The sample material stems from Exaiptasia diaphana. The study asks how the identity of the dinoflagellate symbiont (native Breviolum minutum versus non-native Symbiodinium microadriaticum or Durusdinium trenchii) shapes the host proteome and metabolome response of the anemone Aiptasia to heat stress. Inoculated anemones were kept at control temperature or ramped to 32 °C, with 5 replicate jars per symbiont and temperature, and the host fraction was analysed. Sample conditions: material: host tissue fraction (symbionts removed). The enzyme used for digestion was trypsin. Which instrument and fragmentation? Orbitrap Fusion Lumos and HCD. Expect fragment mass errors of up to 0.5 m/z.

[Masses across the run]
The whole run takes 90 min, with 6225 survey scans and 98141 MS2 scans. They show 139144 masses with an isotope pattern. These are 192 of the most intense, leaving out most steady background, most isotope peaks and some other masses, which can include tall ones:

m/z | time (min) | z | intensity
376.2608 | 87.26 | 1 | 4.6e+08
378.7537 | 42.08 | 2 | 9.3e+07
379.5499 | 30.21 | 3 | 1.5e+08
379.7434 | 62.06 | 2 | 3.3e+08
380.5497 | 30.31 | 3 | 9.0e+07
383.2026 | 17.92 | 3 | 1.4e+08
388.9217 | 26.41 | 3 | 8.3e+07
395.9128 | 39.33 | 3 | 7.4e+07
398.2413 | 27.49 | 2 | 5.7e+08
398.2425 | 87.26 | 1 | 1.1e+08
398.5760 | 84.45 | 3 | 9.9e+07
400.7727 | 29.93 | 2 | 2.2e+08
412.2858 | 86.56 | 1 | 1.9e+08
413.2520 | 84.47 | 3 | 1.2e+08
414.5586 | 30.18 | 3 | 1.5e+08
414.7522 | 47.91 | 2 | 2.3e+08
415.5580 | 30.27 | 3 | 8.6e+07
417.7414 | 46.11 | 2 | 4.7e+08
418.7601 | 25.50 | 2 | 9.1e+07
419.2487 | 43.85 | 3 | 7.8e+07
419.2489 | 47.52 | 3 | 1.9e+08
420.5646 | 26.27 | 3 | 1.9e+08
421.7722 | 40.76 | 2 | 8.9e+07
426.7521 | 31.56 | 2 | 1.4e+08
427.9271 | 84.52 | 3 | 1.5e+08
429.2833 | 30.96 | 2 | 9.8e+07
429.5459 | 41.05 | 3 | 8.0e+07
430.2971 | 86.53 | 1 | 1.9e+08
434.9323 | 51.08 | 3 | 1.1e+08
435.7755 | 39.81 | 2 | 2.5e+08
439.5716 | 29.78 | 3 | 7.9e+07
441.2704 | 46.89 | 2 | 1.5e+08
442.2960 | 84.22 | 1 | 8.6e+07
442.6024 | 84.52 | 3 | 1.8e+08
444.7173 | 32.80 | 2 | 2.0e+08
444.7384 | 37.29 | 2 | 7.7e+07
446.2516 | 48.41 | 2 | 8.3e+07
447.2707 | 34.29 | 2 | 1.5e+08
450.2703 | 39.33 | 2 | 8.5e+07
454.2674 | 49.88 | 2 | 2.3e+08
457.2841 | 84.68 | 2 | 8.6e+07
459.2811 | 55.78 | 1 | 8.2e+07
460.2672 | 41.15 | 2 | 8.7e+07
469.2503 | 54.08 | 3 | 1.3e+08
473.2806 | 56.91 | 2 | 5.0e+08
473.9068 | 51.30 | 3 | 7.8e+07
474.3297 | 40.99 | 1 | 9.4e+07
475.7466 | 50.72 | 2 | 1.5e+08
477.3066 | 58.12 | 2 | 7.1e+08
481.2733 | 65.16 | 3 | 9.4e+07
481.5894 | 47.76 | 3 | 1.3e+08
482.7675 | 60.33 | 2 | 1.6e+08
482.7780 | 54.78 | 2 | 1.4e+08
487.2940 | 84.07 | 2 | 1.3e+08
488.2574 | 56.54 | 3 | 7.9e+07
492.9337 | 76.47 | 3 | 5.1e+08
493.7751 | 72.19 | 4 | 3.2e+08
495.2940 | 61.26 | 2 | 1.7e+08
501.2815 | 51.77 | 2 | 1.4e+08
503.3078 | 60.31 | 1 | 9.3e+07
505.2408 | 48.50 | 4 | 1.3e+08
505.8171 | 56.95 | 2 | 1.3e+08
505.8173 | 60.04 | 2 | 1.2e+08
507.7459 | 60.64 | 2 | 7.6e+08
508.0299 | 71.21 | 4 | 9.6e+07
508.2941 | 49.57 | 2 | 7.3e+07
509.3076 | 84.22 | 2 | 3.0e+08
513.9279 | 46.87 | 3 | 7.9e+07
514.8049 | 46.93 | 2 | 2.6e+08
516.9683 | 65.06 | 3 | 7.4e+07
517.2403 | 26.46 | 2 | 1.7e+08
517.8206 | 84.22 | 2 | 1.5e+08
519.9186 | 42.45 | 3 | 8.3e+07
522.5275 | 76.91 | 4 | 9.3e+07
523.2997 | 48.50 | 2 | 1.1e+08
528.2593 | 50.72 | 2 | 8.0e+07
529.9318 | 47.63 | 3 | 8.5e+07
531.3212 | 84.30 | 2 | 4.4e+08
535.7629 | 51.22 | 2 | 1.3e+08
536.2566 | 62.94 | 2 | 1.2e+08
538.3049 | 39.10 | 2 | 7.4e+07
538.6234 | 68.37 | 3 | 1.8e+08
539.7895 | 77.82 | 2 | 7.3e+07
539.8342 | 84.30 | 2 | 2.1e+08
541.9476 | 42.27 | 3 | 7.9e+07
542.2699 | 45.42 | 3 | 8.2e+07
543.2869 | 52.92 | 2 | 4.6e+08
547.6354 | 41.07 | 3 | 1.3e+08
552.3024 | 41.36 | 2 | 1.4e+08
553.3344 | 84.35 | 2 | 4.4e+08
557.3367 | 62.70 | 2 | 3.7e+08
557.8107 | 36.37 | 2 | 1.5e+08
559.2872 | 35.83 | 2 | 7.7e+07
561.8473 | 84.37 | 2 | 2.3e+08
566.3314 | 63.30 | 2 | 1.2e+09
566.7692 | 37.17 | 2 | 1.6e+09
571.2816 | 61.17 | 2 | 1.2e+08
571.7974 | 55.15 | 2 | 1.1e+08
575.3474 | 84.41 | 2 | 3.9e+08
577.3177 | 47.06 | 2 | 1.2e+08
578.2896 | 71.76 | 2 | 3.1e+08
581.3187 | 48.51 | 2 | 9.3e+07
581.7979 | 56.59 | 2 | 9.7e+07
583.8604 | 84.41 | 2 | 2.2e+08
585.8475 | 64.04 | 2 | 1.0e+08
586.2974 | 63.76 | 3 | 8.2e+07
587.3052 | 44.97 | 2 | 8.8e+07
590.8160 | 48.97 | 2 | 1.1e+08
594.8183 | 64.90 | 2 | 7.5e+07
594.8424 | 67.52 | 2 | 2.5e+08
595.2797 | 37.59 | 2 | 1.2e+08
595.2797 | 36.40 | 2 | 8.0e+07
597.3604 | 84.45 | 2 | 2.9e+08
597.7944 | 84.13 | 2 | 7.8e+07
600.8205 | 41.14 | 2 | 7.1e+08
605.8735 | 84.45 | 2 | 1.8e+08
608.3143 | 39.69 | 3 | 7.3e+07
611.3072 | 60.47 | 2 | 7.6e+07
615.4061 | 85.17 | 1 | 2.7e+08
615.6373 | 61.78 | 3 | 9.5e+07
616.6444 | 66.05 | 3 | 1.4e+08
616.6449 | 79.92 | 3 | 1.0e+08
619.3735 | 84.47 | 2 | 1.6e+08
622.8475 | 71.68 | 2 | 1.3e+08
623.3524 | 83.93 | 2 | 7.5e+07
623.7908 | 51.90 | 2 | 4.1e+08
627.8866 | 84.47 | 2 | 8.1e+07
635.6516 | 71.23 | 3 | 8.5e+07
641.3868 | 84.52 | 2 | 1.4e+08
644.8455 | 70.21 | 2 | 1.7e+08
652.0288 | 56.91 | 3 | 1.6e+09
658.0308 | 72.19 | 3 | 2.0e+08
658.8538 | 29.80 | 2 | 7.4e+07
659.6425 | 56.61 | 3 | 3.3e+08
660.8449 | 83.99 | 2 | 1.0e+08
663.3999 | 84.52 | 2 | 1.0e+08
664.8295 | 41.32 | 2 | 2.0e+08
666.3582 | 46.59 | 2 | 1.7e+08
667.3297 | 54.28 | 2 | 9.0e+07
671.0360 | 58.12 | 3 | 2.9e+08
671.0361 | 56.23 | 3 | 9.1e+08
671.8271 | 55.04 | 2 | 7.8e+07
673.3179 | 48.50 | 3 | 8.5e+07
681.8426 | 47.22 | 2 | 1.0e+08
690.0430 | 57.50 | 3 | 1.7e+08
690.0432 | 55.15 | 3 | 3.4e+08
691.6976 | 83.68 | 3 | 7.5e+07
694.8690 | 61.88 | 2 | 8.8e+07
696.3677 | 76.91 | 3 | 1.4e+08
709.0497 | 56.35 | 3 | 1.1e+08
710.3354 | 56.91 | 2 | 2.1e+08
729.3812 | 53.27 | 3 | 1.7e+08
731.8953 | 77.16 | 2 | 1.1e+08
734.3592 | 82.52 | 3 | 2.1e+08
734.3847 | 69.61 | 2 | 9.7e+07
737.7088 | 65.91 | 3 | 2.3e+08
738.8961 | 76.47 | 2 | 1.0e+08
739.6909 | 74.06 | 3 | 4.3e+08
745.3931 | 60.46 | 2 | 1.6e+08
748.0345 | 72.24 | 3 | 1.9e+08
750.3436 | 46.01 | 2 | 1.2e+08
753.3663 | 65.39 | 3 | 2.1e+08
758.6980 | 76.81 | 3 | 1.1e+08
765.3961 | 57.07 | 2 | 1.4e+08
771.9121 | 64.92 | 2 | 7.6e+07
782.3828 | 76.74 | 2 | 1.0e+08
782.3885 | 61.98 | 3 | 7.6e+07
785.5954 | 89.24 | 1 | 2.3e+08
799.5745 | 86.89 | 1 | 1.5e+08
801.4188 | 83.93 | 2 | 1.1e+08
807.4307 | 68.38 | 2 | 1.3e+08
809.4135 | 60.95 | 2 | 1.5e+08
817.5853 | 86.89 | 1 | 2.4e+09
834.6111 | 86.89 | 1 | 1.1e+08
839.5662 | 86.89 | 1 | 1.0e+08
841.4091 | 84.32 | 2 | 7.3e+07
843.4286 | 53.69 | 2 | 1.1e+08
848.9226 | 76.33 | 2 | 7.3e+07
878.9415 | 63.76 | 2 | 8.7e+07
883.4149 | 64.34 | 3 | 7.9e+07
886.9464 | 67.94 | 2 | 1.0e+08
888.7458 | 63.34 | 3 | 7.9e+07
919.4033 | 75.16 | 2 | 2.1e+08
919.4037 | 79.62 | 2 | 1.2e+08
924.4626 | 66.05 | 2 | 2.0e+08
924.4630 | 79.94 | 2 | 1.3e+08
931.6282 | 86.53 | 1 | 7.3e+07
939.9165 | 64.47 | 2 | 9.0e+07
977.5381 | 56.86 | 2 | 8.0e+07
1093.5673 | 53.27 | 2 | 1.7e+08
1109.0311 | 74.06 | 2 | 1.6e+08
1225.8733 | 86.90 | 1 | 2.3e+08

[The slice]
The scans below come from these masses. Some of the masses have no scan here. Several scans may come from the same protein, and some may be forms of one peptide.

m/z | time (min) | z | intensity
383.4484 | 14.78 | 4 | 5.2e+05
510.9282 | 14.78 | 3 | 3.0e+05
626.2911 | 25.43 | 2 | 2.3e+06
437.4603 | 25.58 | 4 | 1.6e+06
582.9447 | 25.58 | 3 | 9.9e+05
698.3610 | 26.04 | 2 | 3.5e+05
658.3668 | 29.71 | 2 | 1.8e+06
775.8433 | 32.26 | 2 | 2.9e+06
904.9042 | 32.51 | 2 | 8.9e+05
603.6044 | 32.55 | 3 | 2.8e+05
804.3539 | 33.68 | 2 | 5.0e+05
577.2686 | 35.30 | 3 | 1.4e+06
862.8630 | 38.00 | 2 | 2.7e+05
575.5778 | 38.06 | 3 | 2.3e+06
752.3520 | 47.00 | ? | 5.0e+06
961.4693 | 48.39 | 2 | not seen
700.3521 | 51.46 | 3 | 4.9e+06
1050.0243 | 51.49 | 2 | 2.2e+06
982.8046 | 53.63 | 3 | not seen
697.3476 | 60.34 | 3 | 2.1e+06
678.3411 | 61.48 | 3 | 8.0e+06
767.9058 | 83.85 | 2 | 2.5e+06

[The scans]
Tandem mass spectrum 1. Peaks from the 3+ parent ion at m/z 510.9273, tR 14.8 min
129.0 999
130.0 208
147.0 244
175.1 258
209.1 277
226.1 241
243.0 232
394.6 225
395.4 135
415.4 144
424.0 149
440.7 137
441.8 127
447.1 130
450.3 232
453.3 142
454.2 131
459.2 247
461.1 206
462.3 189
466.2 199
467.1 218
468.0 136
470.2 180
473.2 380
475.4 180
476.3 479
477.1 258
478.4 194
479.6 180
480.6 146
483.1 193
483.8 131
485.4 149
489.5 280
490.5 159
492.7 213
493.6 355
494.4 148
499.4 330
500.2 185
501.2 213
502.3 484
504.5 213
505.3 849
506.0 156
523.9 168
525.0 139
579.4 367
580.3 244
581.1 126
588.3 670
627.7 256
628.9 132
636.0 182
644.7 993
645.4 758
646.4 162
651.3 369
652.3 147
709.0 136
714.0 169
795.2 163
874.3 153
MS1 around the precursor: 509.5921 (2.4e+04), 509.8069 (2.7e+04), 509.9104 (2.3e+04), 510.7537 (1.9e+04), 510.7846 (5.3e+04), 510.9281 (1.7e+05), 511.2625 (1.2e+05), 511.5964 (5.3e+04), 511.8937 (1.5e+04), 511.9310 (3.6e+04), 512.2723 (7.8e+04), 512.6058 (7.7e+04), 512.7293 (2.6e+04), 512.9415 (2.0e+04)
Annotation: 175.1 is y1+, 466.2 is y3+, 651.3 is y5+, 394.6 is y6++, 459.2 is y7++, 523.9 is y8++, 588.3 is y9++, 644.7 is y10++, 709.0 is y11++, 473.2 is y11+++, 485.4 is b4+, 440.7 is b7++, 476.3 is b8++, 226.1 is b2-NH3+, 243.0 is b2+ or b4++, 505.3 is precursor-H2O+++, 652.3 is y5+ iso1
Peptide call: NKLEEEHANYKR
Estimated confidence: 99%

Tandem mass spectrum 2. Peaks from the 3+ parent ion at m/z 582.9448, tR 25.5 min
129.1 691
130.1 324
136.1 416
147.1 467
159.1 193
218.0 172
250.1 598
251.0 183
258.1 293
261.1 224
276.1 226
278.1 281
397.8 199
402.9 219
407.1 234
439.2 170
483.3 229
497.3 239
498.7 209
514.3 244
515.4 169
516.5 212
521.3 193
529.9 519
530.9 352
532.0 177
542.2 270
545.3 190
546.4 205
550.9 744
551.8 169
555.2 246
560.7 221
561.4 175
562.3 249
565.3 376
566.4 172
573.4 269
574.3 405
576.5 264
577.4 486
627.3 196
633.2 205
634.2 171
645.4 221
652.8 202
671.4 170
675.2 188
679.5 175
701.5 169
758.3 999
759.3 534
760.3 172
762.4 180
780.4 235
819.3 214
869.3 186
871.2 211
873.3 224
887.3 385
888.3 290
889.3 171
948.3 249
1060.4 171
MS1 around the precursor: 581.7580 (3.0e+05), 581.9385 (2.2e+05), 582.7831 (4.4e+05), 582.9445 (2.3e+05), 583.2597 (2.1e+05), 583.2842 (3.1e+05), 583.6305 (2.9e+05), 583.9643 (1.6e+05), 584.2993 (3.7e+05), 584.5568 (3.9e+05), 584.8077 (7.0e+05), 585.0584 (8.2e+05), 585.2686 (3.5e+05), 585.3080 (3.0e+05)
Annotation: 147.1 is y1+, 276.1 is y2+, 633.2 is y5+, 560.7 is y9++, 514.3 is b4+, 627.3 is b5+, 871.2 is b7+, 129.1 is y1-H2O+, 497.3 is b4-NH3+, 258.1 is y2-H2O+ or b4++
Peptide call: QRDNLEDDKEDLEK
Estimated confidence: 95%

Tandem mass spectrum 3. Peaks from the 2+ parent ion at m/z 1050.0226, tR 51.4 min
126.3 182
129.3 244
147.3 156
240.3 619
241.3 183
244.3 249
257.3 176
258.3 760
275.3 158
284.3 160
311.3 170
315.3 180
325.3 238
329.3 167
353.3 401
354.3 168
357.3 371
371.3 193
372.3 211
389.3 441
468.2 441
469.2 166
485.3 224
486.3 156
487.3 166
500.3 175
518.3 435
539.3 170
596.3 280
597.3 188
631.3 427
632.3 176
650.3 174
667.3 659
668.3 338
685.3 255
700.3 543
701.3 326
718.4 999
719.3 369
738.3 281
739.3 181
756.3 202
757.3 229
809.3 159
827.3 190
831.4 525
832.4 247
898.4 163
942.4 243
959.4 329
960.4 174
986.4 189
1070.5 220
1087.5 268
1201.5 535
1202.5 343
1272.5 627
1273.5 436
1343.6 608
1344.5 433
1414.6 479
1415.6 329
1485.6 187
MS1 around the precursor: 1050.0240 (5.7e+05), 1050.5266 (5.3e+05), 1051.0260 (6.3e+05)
Annotation: 275.3 is y2+, 389.3 is y3+, 518.3 is y4+, 631.3 is y5+, 718.4 is y6+, 831.4 is y7+, 959.4 is y8+, 1087.5 is y9+, 1201.5 is y10+, 1272.5 is y11+, 1343.6 is y12+, 1414.6 is y13+, 1485.6 is y14+, 258.3 is b2+, 371.3 is b3+, 685.3 is b6+, 756.3 is b7+, 827.3 is b8+, 898.4 is b9+, 500.3 is y4-H2O+, 942.4 is y8-NH3+, 1070.5 is y9-NH3+, 468.2 is b4-H2O+, 596.3 is b5-H2O+, 667.3 is b6-H2O+, 738.3 is b7-H2O+, 809.3 is b8-H2O+, 632.3 is y5+ iso1, 668.3 is b6-H2O+ iso1, 719.3 is y6+ iso1, 832.4 is y7+ iso1, 960.4 is y8+ iso1, 1202.5 is y10+ iso1, 1273.5 is y11+ iso1, 1344.5 is y12+ iso1, 1415.6 is y13+ iso1
Peptide call: EQLDQAAAANQQLSLENQK
Estimated confidence: 99%

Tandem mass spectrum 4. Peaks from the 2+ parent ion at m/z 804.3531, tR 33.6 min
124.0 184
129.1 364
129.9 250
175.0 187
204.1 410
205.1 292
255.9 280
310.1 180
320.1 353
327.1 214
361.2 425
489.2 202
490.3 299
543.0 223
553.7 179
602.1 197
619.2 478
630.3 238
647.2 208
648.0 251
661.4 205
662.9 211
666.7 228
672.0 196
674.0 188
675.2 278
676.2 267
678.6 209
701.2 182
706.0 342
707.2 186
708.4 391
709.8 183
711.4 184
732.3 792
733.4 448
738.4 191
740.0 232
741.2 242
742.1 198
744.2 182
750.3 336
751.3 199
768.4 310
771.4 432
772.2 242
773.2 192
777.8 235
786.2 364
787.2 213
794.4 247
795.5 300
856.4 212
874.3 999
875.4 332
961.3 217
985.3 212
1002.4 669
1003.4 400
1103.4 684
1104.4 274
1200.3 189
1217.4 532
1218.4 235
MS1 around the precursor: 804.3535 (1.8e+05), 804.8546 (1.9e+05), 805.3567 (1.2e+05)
Annotation: 175.0 is y1+, 361.2 is y2+, 490.3 is y3+, 619.2 is y4+, 732.3 is y5+, 874.3 is y7+, 1002.4 is y8+, 1103.4 is y9+, 1217.4 is y10+, 320.1 is b3+, 602.1 is y4-NH3+, 856.4 is y7-H2O+, 795.5 is precursor-H2O++, 733.4 is y5+ iso1, 875.4 is y7+ iso1, 1003.4 is y8+ iso1, 1104.4 is y9+ iso1, 1218.4 is y10+ iso1
Peptide call: GM[Oxidation]DANTQAALEEE[Carbamidomethyl]R
Estimated confidence: 65%
Also possible: GM[Oxidation]DANTQAALEE[Carbamidomethyl]ER (confidence 5%)
The fragments leave the site open.

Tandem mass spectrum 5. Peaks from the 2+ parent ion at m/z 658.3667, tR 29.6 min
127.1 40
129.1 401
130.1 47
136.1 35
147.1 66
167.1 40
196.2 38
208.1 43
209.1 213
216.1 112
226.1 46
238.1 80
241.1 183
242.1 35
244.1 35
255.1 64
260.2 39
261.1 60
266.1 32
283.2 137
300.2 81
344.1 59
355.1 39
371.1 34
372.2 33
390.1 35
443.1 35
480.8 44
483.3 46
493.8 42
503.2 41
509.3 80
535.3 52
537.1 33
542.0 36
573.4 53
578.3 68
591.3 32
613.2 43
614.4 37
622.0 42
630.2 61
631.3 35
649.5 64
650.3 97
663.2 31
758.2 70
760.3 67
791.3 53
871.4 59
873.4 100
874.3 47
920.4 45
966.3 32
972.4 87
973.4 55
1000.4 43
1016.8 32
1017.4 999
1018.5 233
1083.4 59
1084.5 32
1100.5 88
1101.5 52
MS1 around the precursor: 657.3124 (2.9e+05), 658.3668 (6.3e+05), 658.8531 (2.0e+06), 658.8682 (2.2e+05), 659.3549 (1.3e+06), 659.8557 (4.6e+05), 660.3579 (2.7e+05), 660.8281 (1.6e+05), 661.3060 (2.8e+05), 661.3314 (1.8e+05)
Annotation: 147.1 is y1+, 261.1 is y2+, 390.1 is y3+, 503.2 is y4+, 760.3 is y6+, 873.4 is y7+, 972.4 is y8+, 1100.5 is y9+, 216.1 is b2+, 344.1 is b3+, 443.1 is b4+, 129.1 is y1-H2O+, 244.1 is y2-NH3+, 613.2 is y5-H2O+, 1083.4 is y9-NH3+, 650.3 is precursor-NH3++, 874.3 is y7+ iso1, 973.4 is y8+ iso1, 1084.5 is y9-NH3+ iso1, 1101.5 is y9+ iso1
Peptide call: SKQVIEQLENK
Estimated confidence: 99%

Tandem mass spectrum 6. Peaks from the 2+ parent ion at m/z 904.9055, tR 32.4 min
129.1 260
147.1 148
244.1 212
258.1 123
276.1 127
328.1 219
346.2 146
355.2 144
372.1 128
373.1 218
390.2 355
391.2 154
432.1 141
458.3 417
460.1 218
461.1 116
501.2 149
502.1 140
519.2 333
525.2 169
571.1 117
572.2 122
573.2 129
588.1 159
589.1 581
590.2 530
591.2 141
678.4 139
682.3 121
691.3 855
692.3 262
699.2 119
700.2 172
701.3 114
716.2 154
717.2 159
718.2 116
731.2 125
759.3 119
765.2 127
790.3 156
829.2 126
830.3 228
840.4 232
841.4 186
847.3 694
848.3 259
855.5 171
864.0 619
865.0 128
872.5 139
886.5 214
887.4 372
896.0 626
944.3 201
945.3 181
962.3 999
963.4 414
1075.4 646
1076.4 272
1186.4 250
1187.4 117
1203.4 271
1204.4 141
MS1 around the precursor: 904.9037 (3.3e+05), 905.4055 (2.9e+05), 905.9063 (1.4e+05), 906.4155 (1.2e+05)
Annotation: 147.1 is y1+, 276.1 is y2+, 390.2 is y3+, 519.2 is y4+, 691.3 is y6+, 790.3 is y7+, 962.3 is y9+, 1075.4 is y10+, 1203.4 is y11+, 372.1 is y3-H2O+, 373.1 is y3-NH3+, 501.2 is y4-H2O+, 572.2 is y5-H2O+, 573.2 is y5-NH3+, 1186.4 is y11-NH3+, 460.1 is b4-NH3+, 588.1 is b5-H2O+, 589.1 is b5-NH3+, 716.2 is b6-H2O+, 717.2 is b6-NH3+, 829.2 is b7-H2O+, 830.3 is b7-NH3+, 944.3 is b8-H2O+, 847.3 is y8+ or b7+, 896.0 is precursor-H2O++, 692.3 is y6+ iso1, 963.4 is y9+ iso1, 1076.4 is y10+ iso1, 1187.4 is y11-NH3+ iso1, 1204.4 is y11+ iso1
Peptide call: QSM[Oxidation]NEQIDGVTAENEK
Estimated confidence: 99%

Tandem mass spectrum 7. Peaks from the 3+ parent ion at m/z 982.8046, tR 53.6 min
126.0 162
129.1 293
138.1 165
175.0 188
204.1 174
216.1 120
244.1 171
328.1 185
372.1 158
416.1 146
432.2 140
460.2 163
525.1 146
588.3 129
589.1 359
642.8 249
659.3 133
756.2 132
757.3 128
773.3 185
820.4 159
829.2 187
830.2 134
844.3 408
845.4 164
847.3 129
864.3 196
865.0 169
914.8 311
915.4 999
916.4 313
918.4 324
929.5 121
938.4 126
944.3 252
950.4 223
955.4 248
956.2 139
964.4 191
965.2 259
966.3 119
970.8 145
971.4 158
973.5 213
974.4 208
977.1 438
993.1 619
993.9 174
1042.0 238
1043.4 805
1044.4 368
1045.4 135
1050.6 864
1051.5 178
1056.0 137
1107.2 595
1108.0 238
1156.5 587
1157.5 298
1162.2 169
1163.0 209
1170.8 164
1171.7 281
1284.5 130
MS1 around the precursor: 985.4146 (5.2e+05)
Annotation: 175.0 is y1+, 416.1 is y3+, 659.3 is y5+, 773.3 is y6+, 844.3 is y7+, 915.4 is y8+, 1043.4 is y9+, 1156.5 is y10+, 1284.5 is y11+, 642.8 is y11++, 864.3 is y15++, 914.8 is y16++, 964.4 is y17++, 993.1 is y18++, 1050.6 is y19++, 1107.2 is y20++, 216.1 is b2+, 847.3 is b7+, 589.1 is b5-NH3+, 944.3 is b8-H2O+, 829.2 is b7-H2O+ or y14++, 977.1 is precursor-H2O+++, 845.4 is y7+ iso1, 916.4 is y8+ iso1, 1044.4 is y9+ iso1, 1157.5 is y10+ iso1
Peptide call: QSM[Oxidation]NEQIDGVTAENEKLQAANNELQR
Estimated confidence: 99%

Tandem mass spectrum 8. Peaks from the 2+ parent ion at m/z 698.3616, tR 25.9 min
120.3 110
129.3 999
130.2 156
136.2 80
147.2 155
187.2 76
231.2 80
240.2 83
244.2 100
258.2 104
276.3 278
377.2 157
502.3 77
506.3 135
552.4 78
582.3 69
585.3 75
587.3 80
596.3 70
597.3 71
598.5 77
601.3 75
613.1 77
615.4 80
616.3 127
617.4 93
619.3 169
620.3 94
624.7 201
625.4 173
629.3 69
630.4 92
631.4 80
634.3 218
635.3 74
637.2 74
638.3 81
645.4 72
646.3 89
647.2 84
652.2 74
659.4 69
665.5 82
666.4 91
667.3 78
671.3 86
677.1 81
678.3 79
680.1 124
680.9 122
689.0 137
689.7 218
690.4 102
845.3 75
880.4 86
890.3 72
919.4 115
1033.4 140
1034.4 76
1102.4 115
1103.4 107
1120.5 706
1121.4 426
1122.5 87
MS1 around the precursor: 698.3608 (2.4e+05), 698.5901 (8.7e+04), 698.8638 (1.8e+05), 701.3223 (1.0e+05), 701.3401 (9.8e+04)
Annotation: 147.2 is y1+, 377.2 is y3+, 506.3 is y4+, 619.3 is y5+, 919.4 is y8+, 1033.4 is y9+, 1120.5 is y10+, 890.3 is b8+, 129.3 is y1-H2O+, 601.3 is y5-H2O+, 258.2 is b2-H2O+ or y2-H2O+, 276.3 is b2+ or y2+, 1102.4 is b10-H2O+ or y10-H2O+, 1034.4 is y9+ iso1, 1121.4 is y10+ iso1
Peptide call: FKSNSNVLETEK
Estimated confidence: 99%

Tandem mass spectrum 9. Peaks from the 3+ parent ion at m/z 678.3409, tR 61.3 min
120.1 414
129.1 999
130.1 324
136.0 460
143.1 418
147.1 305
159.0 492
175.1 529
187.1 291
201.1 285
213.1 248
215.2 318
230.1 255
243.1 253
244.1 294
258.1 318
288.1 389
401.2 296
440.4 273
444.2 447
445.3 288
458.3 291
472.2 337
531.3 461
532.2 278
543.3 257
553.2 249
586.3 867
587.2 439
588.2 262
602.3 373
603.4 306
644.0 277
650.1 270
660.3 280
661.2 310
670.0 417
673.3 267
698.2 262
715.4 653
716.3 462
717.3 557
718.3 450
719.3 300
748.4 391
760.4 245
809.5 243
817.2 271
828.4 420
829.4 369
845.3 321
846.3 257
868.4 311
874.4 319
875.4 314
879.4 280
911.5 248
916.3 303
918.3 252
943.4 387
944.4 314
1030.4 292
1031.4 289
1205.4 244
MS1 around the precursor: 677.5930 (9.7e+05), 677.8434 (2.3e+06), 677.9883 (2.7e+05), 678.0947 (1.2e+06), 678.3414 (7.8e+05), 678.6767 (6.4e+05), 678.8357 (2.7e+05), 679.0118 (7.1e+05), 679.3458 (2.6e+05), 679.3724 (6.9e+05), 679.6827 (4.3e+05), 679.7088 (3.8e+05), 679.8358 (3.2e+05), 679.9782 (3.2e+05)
Annotation: 175.1 is y1+, 288.1 is y2+, 401.2 is y3+, 201.1 is y3++, 472.2 is y4+, 586.3 is y5+, 715.4 is y6+, 828.4 is y7+, 943.4 is y8+, 1030.4 is y9+, 458.3 is b4+, 230.1 is b4++, 845.3 is b7+, 916.3 is b8+, 1205.4 is b11+, 660.3 is b12++, 698.2 is b6-H2O+ or y6-NH3+
Peptide call: LKESEEEASSDLENALIR
Estimated confidence: 99%

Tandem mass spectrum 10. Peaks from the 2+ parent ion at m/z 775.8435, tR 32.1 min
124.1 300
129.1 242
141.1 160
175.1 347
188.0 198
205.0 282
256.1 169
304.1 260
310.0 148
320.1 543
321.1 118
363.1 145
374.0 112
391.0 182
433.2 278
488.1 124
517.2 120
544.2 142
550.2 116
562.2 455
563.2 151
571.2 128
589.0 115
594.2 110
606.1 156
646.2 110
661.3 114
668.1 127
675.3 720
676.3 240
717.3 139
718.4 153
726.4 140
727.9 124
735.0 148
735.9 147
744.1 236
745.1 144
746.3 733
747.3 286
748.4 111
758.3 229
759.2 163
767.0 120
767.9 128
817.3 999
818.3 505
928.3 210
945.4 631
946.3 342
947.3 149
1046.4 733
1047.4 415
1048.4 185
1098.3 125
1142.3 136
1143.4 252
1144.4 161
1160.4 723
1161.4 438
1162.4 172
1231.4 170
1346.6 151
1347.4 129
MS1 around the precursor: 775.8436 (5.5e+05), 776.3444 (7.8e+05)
Annotation: 175.1 is y1+, 304.1 is y2+, 433.2 is y3+, 562.2 is y4+, 675.3 is y5+, 746.3 is y6+, 817.3 is y7+, 945.4 is y8+, 1046.4 is y9+, 1160.4 is y10+, 1231.4 is y11+, 1346.6 is y12+, 205.0 is b2+, 320.1 is b3+, 391.0 is b4+, 606.1 is b6+, 544.2 is y4-H2O+, 488.1 is b5-NH3+, 363.1 is a4+, 767.0 is precursor-H2O++, 563.2 is y4+ iso1, 676.3 is y5+ iso1, 818.3 is y7+ iso1, 946.3 is y8+ iso1, 1047.4 is y9+ iso1, 1161.4 is y10+ iso1, 1347.4 is y12+ iso1
Peptide call: GM[Oxidation]DANTQAALEEER
Estimated confidence: 99%

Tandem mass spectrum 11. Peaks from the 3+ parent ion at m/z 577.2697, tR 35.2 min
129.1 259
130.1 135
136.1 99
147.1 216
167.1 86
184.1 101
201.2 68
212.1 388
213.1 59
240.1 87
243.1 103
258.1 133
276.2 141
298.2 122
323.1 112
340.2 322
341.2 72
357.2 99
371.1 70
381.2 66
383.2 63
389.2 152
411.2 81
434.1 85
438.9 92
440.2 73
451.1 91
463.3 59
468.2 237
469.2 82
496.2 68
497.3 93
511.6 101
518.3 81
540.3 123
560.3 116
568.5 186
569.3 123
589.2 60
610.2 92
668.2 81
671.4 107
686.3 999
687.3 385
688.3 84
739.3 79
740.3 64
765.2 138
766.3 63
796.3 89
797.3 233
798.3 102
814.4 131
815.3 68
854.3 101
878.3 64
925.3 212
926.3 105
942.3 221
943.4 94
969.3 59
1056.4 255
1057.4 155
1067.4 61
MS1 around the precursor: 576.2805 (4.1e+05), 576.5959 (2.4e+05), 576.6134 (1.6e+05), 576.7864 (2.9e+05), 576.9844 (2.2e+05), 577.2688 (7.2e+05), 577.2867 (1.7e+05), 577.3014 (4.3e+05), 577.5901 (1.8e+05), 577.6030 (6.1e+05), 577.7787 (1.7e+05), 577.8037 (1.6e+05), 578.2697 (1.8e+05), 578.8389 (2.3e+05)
Against scan 2, the neutral mass is about 17.03 Da lighter. Recurring here: scan 2's y1+ and y2+. Moved by the same mass: scan 2's b4+ to 497.3, b5+ to 610.2, b7+ to 854.3.
Annotation: 147.1 is y1+, 276.2 is y2+, 389.2 is y3+, 381.2 is y6++, 438.9 is y7++, 496.2 is y8++, 383.2 is b3+, 497.3 is b4+, 610.2 is b5+, 739.3 is b6+, 854.3 is b7+, 969.3 is b8+, 671.4 is b11++, 129.1 is y1-H2O+, 258.1 is y2-H2O+, 371.1 is y3-H2O+, 240.1 is a2+, 540.3 is b9-H2O++ or y13+++
Peptide call: [Gln->pyro-Glu]-QRDNLEDDKEDLEK
Estimated confidence: 99%

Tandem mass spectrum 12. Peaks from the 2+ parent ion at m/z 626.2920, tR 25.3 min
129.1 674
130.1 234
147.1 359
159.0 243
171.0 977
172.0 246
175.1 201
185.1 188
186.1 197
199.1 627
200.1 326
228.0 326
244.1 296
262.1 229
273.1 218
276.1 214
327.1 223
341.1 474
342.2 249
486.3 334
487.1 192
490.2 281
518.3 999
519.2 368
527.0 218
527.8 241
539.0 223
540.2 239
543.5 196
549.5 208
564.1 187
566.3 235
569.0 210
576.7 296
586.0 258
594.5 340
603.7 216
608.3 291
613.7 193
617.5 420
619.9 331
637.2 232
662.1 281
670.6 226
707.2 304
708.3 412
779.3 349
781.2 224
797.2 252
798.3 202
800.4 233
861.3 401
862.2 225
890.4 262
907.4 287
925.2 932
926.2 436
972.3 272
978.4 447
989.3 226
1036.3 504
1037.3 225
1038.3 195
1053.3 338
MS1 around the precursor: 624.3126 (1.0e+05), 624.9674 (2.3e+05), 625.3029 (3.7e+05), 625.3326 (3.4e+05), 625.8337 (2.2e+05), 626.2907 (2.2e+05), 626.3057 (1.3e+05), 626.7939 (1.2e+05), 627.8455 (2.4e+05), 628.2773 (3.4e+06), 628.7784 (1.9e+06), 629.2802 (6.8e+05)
Annotation: 147.1 is y1+, 262.1 is y2+, 490.2 is y4+, 637.2 is y5+, 797.2 is y6+, 925.2 is y8+, 1053.3 is y9+, 576.7 is y10++, 199.1 is b2+, 327.1 is b3+, 129.1 is y1-H2O+, 244.1 is y2-H2O+, 907.4 is y8-H2O+, 972.3 is b9-H2O+, 171.0 is a2+, 617.5 is precursor-H2O++, 926.2 is y8+ iso1
Peptide call: VVQGAC[Carbamidomethyl]M[Oxidation]DLDK
Estimated confidence: 95%

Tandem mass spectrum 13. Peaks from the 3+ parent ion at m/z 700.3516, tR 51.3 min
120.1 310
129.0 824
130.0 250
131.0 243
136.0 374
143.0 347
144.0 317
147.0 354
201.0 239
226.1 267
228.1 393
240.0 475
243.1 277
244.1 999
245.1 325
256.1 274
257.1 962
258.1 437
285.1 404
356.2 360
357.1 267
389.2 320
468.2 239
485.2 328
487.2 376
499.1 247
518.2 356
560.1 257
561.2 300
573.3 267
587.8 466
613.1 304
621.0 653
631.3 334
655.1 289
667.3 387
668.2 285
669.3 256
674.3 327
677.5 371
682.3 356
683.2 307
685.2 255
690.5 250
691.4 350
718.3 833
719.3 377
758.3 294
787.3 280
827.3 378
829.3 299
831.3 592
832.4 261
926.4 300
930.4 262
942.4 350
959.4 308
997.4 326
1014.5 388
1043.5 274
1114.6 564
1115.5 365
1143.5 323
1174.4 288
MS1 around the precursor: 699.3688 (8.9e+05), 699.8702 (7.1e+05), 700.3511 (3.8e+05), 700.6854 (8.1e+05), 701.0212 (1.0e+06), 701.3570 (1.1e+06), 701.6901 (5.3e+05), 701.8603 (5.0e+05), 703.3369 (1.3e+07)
Same neutral mass as scan 3, in a different charge state and at about the same time. The peaks in common include scan 3's b6+, b8+, y3+, y4+, y5+, y6+, y7+ and y8+.
Annotation: 147.0 is y1+, 389.2 is y3+, 518.2 is y4+, 631.3 is y5+, 718.3 is y6+, 831.3 is y7+, 959.4 is y8+, 685.2 is b6+, 827.3 is b8+, 691.4 is b13++, 129.0 is y1-H2O+, 257.1 is y2-H2O+, 240.0 is b2-H2O+, 468.2 is b4-H2O+, 667.3 is b6-H2O+, 682.3 is b13-H2O++, 719.3 is y6+ iso1, 832.4 is y7+ iso1
Peptide call: EQLDQAAAANQQLSLENQK
Estimated confidence: 99%

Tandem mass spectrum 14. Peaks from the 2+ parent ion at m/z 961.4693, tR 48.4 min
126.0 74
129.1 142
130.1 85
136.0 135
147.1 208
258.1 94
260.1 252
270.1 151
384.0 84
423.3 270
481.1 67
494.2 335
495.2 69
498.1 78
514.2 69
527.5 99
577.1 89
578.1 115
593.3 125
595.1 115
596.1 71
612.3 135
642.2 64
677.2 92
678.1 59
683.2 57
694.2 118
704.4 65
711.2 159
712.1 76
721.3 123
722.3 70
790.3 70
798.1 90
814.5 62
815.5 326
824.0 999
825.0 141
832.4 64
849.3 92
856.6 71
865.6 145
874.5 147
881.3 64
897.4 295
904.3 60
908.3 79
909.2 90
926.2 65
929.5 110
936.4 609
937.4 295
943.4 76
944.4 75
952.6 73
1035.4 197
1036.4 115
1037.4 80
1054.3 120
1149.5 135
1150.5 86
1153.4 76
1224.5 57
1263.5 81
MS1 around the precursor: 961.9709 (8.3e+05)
Annotation: 260.1 is y2+, 423.3 is y3+, 494.2 is y4+, 593.3 is y5+, 721.3 is y6+, 849.3 is y7+, 936.4 is y8+, 1035.4 is y9+, 1149.5 is y10+, 1263.5 is y11+, 824.0 is y15++, 874.5 is y16++, 129.1 is y1-H2O+, 704.4 is y6-NH3+, 832.4 is y7-NH3+, 865.6 is y16-H2O++, 258.1 is b3-H2O+, 642.2 is b7-NH3+, 147.1 is y1+ or a2+, 952.6 is precursor-H2O++, 136.0 is imm. Y, 495.2 is y4+ iso1, 722.3 is y6+ iso1, 937.4 is y8+ iso1, 1036.4 is y9+ iso1, 1150.5 is y10+ iso1
Peptide call: SSTPGDNNNVSQQVAYLK
Estimated confidence: 99%

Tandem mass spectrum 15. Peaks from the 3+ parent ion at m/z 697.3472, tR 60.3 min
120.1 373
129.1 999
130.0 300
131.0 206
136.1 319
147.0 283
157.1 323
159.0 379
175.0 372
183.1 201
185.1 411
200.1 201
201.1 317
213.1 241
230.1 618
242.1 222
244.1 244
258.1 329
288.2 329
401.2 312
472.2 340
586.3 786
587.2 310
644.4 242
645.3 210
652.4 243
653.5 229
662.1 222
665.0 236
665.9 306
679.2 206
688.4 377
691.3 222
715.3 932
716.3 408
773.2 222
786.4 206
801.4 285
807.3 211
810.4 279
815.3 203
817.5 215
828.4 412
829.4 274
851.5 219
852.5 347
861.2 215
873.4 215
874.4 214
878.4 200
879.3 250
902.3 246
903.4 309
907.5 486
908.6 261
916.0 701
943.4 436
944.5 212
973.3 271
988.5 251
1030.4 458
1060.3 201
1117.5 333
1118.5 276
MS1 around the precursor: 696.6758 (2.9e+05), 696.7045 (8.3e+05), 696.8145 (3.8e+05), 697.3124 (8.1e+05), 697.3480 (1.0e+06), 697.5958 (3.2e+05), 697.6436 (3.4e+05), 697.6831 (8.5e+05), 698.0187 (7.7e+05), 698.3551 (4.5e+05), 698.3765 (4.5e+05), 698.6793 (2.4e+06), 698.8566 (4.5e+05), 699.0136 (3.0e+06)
Annotation: 175.0 is y1+, 288.2 is y2+, 401.2 is y3+, 201.1 is y3++, 472.2 is y4+, 586.3 is y5+, 715.3 is y6+, 828.4 is y7+, 943.4 is y8+, 1030.4 is y9+, 1117.5 is y10+, 242.1 is b2+, 902.3 is b7+, 973.3 is b8+, 1060.3 is b9+, 688.4 is b12++, 157.1 is y1-H2O+, 851.5 is y15-H2O++, 691.3 is precursor-H2O+++, 829.4 is y7+ iso1, 944.5 is y8+ iso1, 1118.5 is y10+ iso1
Peptide call: LKESEEE[Carbamidomethyl]ASSDLENALIR
Estimated confidence: 25%
Also possible: LKE[Carbamidomethyl]SEEEASSDLENALIR (confidence 20%); LKESEE[Carbamidomethyl]EASSDLENALIR (confidence 15%); LKESE[Carbamidomethyl]EEASSDLENALIR (confidence 10%)
The fragments leave the site open.

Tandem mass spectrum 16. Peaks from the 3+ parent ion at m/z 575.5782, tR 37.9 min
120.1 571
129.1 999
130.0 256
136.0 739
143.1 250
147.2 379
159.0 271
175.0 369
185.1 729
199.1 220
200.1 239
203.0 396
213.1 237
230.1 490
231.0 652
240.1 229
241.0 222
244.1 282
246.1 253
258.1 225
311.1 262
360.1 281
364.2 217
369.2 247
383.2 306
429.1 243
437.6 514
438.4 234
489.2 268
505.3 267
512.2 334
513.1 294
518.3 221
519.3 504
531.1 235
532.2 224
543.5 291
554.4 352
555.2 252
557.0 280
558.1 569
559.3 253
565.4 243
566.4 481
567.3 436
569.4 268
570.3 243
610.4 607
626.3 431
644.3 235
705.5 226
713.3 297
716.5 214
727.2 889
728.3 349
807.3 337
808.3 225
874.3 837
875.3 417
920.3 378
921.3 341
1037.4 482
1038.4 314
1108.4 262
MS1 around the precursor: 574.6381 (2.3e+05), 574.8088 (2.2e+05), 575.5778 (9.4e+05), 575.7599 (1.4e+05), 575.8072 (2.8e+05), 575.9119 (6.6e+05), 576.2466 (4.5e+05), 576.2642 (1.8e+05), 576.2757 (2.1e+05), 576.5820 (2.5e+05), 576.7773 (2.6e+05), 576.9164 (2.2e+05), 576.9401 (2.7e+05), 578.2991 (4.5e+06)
Annotation: 175.0 is y1+, 246.1 is y2+, 383.2 is y3+, 512.2 is y4+, 626.3 is y5+, 727.2 is y6+, 874.3 is y7+, 437.6 is y7++, 1037.4 is y8+, 519.3 is y8++, 1108.4 is y9+, 231.0 is b2+, 360.1 is b3+, 203.0 is a2+, 364.2 is y6++ or y9-H2O+++, 120.1 is imm. F, 136.0 is imm. Y, 728.3 is y6+ iso1, 875.3 is y7+ iso1, 1038.4 is y8+ iso1
Peptide call: DDEEQAYFTNEHAR
Estimated confidence: 99%

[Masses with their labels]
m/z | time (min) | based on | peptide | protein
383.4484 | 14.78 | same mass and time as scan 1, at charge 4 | NKLEEEHANYKR | Rootletin-like coiled-coil domain-containing protein (A0A913X998)
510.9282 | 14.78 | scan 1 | NKLEEEHANYKR | Rootletin-like coiled-coil domain-containing protein (A0A913X998)
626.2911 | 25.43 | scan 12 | VVQGAC[Carbamidomethyl]M[Oxidation]DLDK | Rootletin-like coiled-coil domain-containing protein (A0A913X998)
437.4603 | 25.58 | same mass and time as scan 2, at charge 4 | QRDNLEDDKEDLEK | Rootletin-like coiled-coil domain-containing protein (A0A913X998)
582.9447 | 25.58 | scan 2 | QRDNLEDDKEDLEK | Rootletin-like coiled-coil domain-containing protein (A0A913X998)
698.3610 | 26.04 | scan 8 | FKSNSNVLETEK | Rootletin-like coiled-coil domain-containing protein (A0A913X998)
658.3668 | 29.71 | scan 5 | SKQVIEQLENK | Rootletin-like coiled-coil domain-containing protein (A0A913X998)
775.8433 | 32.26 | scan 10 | GM[Oxidation]DANTQAALEEER | Rootletin-like coiled-coil domain-containing protein (A0A913X998)
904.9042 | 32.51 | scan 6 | QSM[Oxidation]NEQIDGVTAENEK | Rootletin-like coiled-coil domain-containing protein (A0A913X998)
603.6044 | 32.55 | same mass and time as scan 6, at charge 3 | QSM[Oxidation]NEQIDGVTAENEK | Rootletin-like coiled-coil domain-containing protein (A0A913X998)
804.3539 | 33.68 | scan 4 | GM[Oxidation]DANTQAALEEE[Carbamidomethyl]R (uncertain) | Rootletin-like coiled-coil domain-containing protein (A0A913X998), if the peptide is right
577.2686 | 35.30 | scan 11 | [Gln->pyro-Glu]-QRDNLEDDKEDLEK | Rootletin-like coiled-coil domain-containing protein (A0A913X998)
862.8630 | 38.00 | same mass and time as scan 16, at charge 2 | DDEEQAYFTNEHAR | Rootletin-like coiled-coil domain-containing protein (A0A913X998)
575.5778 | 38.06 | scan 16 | DDEEQAYFTNEHAR | Rootletin-like coiled-coil domain-containing protein (A0A913X998)
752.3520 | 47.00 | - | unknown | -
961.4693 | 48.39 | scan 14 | SSTPGDNNNVSQQVAYLK | Rootletin-like coiled-coil domain-containing protein (A0A913X998)
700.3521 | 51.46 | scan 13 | EQLDQAAAANQQLSLENQK | Rootletin-like coiled-coil domain-containing protein (A0A913X998)
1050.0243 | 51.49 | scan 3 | EQLDQAAAANQQLSLENQK | Rootletin-like coiled-coil domain-containing protein (A0A913X998)
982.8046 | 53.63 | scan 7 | QSM[Oxidation]NEQIDGVTAENEKLQAANNELQR | Rootletin-like coiled-coil domain-containing protein (A0A913X998)
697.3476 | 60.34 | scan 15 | LKESEEE[Carbamidomethyl]ASSDLENALIR (only a guess) | Rootletin-like coiled-coil domain-containing protein (A0A913X998), if the peptide is right
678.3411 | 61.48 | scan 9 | LKESEEEASSDLENALIR | Rootletin-like coiled-coil domain-containing protein (A0A913X998)
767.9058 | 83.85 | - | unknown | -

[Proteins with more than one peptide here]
- Scans 1, 2, 3, 5, 6, 7, 8, 9, 10, 11, 12, 13, 14 and 16: 12 peptides of Rootletin-like coiled-coil domain-containing protein (A0A913X998). These scans cover residues 149-178, 243-260, 280-298, 314-327, 366-376, 380-393, 635-646, 654-693 and 705-715 of its 2159 residues. Scans 4 and 15 may belong here too.